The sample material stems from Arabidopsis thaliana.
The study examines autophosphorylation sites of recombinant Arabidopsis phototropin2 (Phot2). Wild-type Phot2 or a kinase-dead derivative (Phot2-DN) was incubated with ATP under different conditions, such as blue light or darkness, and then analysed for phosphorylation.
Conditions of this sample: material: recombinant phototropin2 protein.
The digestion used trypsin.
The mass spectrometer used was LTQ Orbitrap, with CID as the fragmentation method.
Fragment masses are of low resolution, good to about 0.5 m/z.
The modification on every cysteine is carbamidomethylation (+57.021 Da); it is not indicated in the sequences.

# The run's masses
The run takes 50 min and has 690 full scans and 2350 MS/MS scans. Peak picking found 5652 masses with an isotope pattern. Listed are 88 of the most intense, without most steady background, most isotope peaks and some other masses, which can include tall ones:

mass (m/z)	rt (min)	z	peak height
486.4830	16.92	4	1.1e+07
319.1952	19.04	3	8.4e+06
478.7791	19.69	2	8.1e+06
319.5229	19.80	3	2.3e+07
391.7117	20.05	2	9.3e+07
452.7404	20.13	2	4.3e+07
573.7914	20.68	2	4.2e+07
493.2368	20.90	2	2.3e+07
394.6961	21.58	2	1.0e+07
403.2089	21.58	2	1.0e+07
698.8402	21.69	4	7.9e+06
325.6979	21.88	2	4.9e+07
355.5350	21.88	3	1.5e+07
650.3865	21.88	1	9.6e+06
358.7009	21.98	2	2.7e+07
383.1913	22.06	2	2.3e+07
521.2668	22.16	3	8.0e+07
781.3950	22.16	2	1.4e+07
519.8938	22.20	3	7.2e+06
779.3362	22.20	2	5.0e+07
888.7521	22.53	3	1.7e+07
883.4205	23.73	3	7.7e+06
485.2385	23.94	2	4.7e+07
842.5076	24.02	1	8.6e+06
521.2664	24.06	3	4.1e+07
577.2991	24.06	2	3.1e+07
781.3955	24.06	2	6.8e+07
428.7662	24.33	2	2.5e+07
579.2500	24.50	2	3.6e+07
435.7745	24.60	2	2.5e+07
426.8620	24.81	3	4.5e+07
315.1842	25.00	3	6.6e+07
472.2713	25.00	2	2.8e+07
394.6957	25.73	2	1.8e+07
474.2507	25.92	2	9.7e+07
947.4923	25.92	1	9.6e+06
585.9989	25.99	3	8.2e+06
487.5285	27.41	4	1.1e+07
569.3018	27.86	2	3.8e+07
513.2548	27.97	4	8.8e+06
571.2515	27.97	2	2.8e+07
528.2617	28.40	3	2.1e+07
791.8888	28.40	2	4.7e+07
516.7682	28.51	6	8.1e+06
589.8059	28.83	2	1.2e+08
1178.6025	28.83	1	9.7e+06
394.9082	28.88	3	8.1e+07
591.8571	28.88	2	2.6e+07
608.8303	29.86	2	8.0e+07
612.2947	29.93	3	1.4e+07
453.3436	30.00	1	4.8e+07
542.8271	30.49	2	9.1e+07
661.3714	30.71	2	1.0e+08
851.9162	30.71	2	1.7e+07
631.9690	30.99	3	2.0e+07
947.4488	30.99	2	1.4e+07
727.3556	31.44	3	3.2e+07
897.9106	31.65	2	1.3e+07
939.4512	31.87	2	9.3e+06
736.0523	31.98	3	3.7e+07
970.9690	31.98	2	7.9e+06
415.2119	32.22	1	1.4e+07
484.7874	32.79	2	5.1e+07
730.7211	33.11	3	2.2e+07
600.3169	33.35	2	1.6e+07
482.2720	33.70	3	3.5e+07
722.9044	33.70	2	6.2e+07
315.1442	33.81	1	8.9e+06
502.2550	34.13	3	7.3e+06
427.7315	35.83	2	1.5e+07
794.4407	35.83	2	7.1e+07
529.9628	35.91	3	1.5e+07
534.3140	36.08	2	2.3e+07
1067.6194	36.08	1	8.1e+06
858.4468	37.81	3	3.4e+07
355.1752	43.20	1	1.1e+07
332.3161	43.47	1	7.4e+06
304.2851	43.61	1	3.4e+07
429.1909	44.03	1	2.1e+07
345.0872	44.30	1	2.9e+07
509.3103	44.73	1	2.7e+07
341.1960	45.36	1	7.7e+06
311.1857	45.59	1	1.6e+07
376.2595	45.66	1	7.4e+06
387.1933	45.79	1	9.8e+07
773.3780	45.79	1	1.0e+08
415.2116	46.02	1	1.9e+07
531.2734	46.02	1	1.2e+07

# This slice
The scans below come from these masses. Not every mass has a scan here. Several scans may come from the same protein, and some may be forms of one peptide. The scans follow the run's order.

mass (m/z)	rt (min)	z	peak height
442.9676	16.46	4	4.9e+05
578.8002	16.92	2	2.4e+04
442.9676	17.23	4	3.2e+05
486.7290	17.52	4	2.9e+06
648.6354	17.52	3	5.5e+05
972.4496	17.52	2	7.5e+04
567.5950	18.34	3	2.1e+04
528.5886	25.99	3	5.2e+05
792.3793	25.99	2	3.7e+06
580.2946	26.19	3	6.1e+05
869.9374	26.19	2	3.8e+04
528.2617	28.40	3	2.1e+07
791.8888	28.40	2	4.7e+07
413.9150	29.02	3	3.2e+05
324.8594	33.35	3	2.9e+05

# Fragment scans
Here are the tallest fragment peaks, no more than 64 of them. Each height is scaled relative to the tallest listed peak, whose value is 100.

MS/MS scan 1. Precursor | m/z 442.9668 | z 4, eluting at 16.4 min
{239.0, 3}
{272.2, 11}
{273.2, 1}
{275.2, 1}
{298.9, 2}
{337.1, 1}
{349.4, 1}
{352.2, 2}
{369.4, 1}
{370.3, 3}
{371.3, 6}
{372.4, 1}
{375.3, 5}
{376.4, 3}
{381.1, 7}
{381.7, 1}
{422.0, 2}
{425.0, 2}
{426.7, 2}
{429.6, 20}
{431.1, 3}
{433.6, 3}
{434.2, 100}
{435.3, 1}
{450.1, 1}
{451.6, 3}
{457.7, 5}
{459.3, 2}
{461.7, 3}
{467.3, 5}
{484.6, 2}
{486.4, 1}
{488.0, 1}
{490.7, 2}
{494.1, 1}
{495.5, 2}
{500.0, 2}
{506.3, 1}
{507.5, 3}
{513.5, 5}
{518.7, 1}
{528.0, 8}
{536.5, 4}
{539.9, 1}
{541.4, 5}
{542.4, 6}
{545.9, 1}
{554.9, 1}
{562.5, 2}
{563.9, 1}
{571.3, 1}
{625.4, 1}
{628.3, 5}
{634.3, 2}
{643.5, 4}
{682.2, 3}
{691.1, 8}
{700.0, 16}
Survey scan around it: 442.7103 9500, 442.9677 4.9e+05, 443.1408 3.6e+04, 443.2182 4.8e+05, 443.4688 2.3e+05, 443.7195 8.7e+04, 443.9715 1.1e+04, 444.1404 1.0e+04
Plausible peptides: no confident match

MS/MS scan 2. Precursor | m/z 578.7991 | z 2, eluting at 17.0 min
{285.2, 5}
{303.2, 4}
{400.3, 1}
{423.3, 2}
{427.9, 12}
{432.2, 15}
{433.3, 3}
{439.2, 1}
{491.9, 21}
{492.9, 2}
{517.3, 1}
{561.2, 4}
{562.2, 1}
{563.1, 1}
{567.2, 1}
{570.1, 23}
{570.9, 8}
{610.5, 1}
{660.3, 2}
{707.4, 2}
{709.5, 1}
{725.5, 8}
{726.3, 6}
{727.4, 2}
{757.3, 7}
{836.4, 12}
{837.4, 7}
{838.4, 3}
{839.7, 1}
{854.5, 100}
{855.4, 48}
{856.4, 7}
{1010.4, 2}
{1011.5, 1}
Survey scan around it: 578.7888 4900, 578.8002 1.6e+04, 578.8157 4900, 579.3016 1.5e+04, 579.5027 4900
Plausible peptides:
* SSKPPLDGNNK, very high
Source protein: Phototropin-2 (PHOT2, P93025)
Peak labels: 285.2 -> b3-H2O | 303.2 -> b3 | 427.9 -> y8²⁺ | 432.2 -> y4 | 433.3 -> y4+i | 491.9 -> y9²⁺ | 707.4 -> b7-H2O | 725.5 -> b7 | 757.3 -> y7 | 836.4 -> y8-H2O | 854.5 -> y8 | 855.4 -> y8+i

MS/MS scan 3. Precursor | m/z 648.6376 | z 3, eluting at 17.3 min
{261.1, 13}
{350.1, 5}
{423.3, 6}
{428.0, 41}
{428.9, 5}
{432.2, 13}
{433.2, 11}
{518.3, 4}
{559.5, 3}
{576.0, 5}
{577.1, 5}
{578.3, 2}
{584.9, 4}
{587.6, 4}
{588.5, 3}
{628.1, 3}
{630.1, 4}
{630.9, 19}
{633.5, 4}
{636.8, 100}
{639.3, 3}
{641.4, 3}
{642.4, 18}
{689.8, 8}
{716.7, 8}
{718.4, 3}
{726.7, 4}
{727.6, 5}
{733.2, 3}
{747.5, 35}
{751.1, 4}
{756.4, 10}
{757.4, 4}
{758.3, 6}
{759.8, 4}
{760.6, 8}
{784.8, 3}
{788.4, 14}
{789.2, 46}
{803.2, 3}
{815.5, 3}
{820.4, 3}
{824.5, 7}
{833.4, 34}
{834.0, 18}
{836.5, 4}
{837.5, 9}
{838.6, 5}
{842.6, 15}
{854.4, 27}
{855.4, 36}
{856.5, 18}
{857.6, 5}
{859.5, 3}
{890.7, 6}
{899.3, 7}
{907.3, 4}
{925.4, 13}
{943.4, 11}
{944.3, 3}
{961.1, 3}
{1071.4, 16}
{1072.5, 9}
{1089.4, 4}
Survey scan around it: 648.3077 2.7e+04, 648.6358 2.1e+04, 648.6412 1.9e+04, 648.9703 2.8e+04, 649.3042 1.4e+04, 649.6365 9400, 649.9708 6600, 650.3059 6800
Plausible peptides:
* ETHGSTSSSSKPPLDGN[+0.9840]NK, high
* ETHGSTSSSSKPPLDGNN[+0.9840]K, very low
Source protein: Phototropin-2 (PHOT2, P93025)
Peak labels for the leading candidate: 261.1 -> y2 | 350.1 -> b3-H2O | 642.4 -> b13²⁺ | 716.7 -> y14²⁺ | 747.5 -> b15-H2O²⁺ | 756.4 -> b15²⁺ | 758.3 -> y7 | 760.6 -> y15²⁺ | 789.2 -> y16²⁺ | 833.4 -> b17-H2O²⁺ | 837.5 -> y8-H2O | 838.6 -> y8-H2O+i | 842.6 -> b17²⁺ | 855.4 -> y8 | 856.5 -> y8+i | 943.4 -> b10-H2O | 944.3 -> b10-H2O+i | 1071.4 -> b11-H2O | 1072.5 -> b11-H2O+i | 1089.4 -> b11

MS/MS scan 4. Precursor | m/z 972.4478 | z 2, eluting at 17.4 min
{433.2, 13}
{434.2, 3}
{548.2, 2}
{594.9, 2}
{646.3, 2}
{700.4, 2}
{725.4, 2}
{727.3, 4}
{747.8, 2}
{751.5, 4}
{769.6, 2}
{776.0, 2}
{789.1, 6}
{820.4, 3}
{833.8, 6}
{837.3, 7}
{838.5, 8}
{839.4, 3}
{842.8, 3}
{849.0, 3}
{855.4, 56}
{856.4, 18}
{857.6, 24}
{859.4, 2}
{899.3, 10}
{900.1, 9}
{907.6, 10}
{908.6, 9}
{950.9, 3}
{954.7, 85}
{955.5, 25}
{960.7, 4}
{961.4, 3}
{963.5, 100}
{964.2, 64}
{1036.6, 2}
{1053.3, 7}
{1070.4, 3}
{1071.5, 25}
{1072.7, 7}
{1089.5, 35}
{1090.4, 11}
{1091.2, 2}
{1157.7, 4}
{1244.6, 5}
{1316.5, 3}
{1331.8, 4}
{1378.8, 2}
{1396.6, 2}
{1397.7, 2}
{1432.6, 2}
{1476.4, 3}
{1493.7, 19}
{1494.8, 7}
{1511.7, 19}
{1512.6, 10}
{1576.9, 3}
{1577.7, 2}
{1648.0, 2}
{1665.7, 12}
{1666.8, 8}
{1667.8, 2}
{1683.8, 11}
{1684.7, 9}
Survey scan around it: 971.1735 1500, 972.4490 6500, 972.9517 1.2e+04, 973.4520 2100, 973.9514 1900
Same neutral mass as scan 3, at another charge and at about the same time. The peaks in common include scan 3's b11, y8 and y16²⁺.
Plausible peptides:
* ETHGSTSSSSKPPLDGN[+0.9840]NK, high
* ETHGSTSSSSKPPLDGNN[+0.9840]K, very low
Source protein: Phototropin-2 (PHOT2, P93025)
Peak labels for the leading candidate: 433.2 -> y4 | 434.2 -> y4+i | 548.2 -> y5 | 700.4 -> b7 | 789.1 -> y16²⁺ | 837.3 -> y8-H2O | 855.4 -> y8 | 856.4 -> y8+i | 857.6 -> y17²⁺ | 961.4 -> b10 | 963.5 -> prec-H2O²⁺ | 1070.4 -> y10 | 1071.5 -> b11-H2O | 1072.7 -> b11-H2O+i | 1089.5 -> b11 | 1090.4 -> b11+i | 1157.7 -> y11 | 1244.6 -> y12 | 1331.8 -> y13 | 1396.6 -> b14 | 1397.7 -> b14+i | 1432.6 -> y14 | 1493.7 -> b15-H2O | 1511.7 -> b15 | 1512.6 -> b15+i | 1576.9 -> y16 | 1577.7 -> y16+i | 1665.7 -> b17-H2O | 1683.8 -> b17 | 1684.7 -> b17+i

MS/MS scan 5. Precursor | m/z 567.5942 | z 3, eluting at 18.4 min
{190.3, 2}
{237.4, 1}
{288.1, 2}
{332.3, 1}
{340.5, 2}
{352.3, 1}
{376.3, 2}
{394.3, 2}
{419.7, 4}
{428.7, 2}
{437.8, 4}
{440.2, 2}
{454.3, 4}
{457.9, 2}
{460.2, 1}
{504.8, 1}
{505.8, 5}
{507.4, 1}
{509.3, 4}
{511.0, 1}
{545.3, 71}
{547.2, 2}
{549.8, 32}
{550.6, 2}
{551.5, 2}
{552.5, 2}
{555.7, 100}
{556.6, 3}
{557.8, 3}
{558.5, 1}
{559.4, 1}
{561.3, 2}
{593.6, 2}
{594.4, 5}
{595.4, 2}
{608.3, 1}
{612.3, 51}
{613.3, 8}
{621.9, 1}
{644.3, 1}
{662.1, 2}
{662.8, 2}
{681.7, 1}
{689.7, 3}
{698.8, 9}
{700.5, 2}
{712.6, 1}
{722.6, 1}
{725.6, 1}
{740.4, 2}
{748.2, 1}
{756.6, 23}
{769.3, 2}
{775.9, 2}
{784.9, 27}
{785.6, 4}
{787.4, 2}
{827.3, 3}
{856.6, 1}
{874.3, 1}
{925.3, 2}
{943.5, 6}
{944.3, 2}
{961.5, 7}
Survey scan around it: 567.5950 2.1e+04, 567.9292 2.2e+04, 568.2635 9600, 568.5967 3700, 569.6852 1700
Compared with scan 4, the neutral mass is about 243.12 Da lighter. The peaks in common include scan 4's b10. Shifted by that mass: scan 4's y8 to 612.3 (y6 here), y10 to 827.3 (y8 here).
Plausible peptides:
* ETHGSTSSSSKPPLDGN, very high
Source protein: Phototropin-2 (PHOT2, P93025)
Peak labels: 437.8 -> b9²⁺ | 457.9 -> y9²⁺ | 593.6 -> b12²⁺ | 612.3 -> y6 | 613.3 -> b6 | 698.8 -> b14²⁺ | 756.6 -> b15²⁺ | 784.9 -> b16²⁺ | 787.4 -> b8 | 827.3 -> y8 | 961.5 -> b10

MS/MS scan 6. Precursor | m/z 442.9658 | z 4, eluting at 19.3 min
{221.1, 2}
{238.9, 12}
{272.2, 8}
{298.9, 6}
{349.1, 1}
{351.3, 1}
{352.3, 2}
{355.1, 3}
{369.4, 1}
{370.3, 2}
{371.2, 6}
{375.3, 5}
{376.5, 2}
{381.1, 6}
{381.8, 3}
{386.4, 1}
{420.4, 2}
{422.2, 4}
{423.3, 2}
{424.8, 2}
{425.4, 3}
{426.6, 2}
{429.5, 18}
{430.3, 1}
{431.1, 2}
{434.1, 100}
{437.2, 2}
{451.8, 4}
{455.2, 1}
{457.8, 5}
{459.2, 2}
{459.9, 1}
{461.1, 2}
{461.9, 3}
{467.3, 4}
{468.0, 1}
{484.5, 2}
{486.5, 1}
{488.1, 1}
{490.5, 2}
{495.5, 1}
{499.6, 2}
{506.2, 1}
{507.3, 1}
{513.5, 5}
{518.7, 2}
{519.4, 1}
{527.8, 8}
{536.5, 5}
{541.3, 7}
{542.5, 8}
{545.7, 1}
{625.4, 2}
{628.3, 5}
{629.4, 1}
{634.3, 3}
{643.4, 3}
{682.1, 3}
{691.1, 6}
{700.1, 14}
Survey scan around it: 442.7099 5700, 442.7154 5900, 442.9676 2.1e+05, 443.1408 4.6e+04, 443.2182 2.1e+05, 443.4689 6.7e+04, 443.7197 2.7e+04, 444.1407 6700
Plausible peptides: not identified

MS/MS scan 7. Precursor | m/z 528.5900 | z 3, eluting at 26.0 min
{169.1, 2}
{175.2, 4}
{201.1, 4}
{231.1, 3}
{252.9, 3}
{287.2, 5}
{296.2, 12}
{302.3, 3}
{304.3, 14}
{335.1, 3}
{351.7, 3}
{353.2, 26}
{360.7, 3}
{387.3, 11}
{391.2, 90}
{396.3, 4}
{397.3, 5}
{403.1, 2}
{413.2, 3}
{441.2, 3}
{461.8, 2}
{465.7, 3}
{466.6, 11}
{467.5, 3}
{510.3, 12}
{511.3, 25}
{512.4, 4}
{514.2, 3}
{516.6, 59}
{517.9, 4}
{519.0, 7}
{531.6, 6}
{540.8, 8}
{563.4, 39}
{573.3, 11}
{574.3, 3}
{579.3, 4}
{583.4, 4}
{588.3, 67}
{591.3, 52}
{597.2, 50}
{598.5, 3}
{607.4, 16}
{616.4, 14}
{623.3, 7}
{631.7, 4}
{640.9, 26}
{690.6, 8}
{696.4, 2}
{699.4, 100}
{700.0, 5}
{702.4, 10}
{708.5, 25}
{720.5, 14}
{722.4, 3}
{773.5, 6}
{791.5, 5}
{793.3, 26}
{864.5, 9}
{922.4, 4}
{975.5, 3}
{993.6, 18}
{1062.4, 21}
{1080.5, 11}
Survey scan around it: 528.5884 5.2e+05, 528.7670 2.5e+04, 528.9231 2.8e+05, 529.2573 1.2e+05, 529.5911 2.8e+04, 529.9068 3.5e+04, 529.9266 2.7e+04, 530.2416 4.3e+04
Plausible peptides:
* APPSPLN[+0.9840]DAESLSER, high
Source protein: Phototropin-2 (PHOT2, P93025)
Peak labels: 169.1 -> b2 | 175.2 -> y1 | 296.2 -> y5²⁺ | 304.3 -> y2 | 335.1 -> b4-H2O | 353.2 -> b4 | 360.7 -> y6²⁺ | 387.3 -> y7-H2O²⁺ | 391.2 -> y3 | 396.3 -> y7²⁺ | 397.3 -> b8²⁺ | 511.3 -> y9²⁺ | 540.8 -> b11²⁺ | 563.4 -> b6 | 573.3 -> y5-H2O | 588.3 -> b12-H2O²⁺ | 591.3 -> y5 | 597.2 -> b12²⁺ | 607.4 -> y11-H2O²⁺ | 616.4 -> y11²⁺ | 640.9 -> b13²⁺ | 696.4 -> b14-H2O²⁺ | 699.4 -> y13-H2O²⁺ | 702.4 -> y6-H2O | 708.5 -> y13²⁺ | 720.5 -> y6 | 791.5 -> y7 | 793.3 -> b8 | 864.5 -> b9 | 993.6 -> b10 | 1062.4 -> b11-H2O | 1080.5 -> b11

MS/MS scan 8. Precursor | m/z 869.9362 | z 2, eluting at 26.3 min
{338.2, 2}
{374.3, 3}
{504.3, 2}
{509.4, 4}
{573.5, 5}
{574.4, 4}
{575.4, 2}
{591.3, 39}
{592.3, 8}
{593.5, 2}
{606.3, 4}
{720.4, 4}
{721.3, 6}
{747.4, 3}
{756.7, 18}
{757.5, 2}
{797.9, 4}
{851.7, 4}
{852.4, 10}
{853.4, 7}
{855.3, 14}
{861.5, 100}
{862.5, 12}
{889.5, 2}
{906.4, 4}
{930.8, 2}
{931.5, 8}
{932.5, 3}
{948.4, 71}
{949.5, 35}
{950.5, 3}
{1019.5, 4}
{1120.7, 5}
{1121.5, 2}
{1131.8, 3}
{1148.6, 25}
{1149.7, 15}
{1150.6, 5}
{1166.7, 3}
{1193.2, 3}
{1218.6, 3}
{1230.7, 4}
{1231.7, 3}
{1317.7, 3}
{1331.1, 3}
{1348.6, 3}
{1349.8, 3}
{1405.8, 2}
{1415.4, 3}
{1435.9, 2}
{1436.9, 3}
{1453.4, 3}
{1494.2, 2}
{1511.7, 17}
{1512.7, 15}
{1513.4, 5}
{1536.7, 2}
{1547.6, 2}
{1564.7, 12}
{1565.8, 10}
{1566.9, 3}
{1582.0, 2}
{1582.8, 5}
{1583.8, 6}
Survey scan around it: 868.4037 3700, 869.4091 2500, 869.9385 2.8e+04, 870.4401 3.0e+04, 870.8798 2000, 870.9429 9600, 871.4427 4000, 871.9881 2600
Relative to scan 7, this peptide measures about 155.11 Da heavier. Shared peaks include scan 7's y5 and y6. Moved by the same mass: that scan's b8 to 948.4 (b9 here), b9 to 1019.5 (b10 here), b10 to 1148.6 (b11 here).
Plausible peptides:
* RAPPSPLNDAESLSER, very high
Source protein: Phototropin-2 (PHOT2, P93025)
Peak labels: 504.3 -> y4 | 509.4 -> b5 | 591.3 -> y5 | 592.3 -> y5+i | 606.3 -> b6 | 720.4 -> y6 | 756.7 -> y14²⁺ | 906.4 -> y8 | 931.5 -> b9-NH3 | 932.5 -> b9-NH3+i | 948.4 -> b9 | 949.5 -> b9+i | 1019.5 -> b10 | 1148.6 -> b11 | 1149.7 -> b11+i | 1218.6 -> b12-NH3 | 1230.7 -> y11 | 1231.7 -> y11+i | 1317.7 -> y12 | 1348.6 -> b13 | 1349.8 -> b13+i | 1511.7 -> y14 | 1512.7 -> y14+i | 1536.7 -> a15 | 1564.7 -> b15 | 1565.8 -> b15+i | 1582.8 -> y15 | 1583.8 -> y15+i

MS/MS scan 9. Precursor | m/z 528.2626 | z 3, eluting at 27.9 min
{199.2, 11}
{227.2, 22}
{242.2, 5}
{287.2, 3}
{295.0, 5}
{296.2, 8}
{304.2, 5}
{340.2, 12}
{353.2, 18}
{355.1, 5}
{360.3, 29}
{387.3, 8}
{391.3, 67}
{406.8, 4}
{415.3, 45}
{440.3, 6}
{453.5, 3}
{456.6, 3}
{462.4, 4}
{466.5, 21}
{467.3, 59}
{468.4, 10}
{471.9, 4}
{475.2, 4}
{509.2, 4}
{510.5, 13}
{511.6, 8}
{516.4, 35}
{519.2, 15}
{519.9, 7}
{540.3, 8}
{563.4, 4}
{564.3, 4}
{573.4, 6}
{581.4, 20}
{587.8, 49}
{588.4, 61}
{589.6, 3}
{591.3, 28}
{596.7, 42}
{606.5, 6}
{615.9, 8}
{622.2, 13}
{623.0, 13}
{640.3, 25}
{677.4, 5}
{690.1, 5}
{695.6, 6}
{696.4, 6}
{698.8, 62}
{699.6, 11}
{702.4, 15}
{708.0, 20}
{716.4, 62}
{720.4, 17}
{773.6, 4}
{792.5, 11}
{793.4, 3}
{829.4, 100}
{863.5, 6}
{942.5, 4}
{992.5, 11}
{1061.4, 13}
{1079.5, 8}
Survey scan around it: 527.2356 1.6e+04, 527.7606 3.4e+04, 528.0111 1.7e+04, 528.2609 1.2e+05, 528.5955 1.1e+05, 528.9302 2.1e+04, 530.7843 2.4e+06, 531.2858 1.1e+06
Compared with scan 7, the neutral mass is about 0.98 Da lighter. Recurring here: that scan's b4, b6, y2, y3, y5, y5²⁺, y6 and y13²⁺.
Plausible peptides:
* APPSPLNDAESLSER, very high
Source protein: Phototropin-2 (PHOT2, P93025)
Peak labels: 296.2 -> y5²⁺ | 304.2 -> y2 | 353.2 -> b4 | 391.3 -> y3 | 540.3 -> b11²⁺ | 563.4 -> b6 | 573.4 -> y5-H2O | 587.8 -> b12-H2O²⁺ | 591.3 -> y5 | 596.7 -> b12²⁺ | 615.9 -> y11²⁺ | 640.3 -> b13²⁺ | 677.4 -> b7 | 702.4 -> y6-H2O | 708.0 -> y13²⁺ | 720.4 -> y6 | 792.5 -> b8 | 793.4 -> b8+i | 863.5 -> b9 | 992.5 -> b10 | 1061.4 -> b11-H2O | 1079.5 -> b11

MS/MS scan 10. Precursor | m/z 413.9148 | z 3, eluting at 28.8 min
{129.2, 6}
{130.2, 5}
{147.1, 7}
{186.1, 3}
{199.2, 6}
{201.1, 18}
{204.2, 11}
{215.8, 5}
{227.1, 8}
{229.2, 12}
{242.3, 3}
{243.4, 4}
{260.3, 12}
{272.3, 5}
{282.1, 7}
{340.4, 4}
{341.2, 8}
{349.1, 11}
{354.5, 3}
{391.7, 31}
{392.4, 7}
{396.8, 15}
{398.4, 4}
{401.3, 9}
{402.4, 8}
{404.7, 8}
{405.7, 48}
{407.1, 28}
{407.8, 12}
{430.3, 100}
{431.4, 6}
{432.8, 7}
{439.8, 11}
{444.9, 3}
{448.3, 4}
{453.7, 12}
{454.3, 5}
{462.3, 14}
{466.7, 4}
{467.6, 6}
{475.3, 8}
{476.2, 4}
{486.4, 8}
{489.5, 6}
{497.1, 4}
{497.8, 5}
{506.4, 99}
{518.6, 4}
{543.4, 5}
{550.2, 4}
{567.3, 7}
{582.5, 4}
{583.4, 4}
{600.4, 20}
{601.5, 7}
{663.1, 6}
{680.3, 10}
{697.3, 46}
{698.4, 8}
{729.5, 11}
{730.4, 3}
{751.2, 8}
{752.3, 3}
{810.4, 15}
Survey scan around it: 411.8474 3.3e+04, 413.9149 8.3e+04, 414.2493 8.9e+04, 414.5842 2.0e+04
Plausible peptides:
* GQLAPTEIIAVK, moderate
Source protein: Probable inactive L-type lectin-domain containing receptor kinase III.1 (LECRK31, Q9ZW09) (or a close relative), if the peptide is right
Peak labels: 147.1 -> y1 | 186.1 -> b2 | 229.2 -> y2-NH3 | 349.1 -> b7²⁺ | 396.8 -> b8-H2O²⁺ | 405.7 -> b8²⁺ | 430.3 -> y4 | 431.4 -> y4+i | 462.3 -> b9²⁺ or y9-H2O²⁺ | 543.4 -> y5 | 697.3 -> b7 | 698.4 -> b7+i | 810.4 -> b8

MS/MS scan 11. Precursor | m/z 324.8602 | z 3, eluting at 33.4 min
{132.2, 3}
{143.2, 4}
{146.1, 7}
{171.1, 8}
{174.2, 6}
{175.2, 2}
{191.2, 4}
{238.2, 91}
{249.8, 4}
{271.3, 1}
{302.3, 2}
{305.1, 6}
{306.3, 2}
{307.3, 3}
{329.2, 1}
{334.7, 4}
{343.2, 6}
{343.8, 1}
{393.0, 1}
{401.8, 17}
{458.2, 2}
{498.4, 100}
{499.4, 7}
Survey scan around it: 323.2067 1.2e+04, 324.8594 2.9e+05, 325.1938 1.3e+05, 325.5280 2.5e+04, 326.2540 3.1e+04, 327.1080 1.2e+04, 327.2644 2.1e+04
Plausible peptides: no reliable match

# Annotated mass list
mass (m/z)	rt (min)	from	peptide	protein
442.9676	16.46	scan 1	not assigned	-
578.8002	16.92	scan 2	SSKPPLDGNNK	PHOT2
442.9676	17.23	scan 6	not assigned	-
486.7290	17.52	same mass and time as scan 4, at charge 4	ETHGSTSSSSKPPLDGN[+0.9840]NK (site uncertain)	PHOT2
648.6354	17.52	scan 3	ETHGSTSSSSKPPLDGN[+0.9840]NK (site uncertain)	PHOT2
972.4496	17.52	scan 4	ETHGSTSSSSKPPLDGN[+0.9840]NK (site uncertain)	PHOT2
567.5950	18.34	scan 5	ETHGSTSSSSKPPLDGN	PHOT2
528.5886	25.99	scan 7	APPSPLN[+0.9840]DAESLSER	PHOT2
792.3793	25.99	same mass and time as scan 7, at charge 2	APPSPLN[+0.9840]DAESLSER	PHOT2
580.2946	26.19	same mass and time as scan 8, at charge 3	RAPPSPLNDAESLSER	PHOT2
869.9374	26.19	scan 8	RAPPSPLNDAESLSER	PHOT2
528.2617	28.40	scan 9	APPSPLNDAESLSER	PHOT2
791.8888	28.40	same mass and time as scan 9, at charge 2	APPSPLNDAESLSER	PHOT2
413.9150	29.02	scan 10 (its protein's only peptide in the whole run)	GQLAPTEIIAVK (uncertain)	LECRK31 (or a close relative), if the peptide is right (rests on one peptide)
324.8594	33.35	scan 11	not assigned	-

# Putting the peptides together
- Scans 2, 3, 4, 5, 7, 8 and 9: 5 peptides of Phototropin-2 (PHOT2, P93025). These scans cover residues 5-20 and 33-51 of its 915 residues.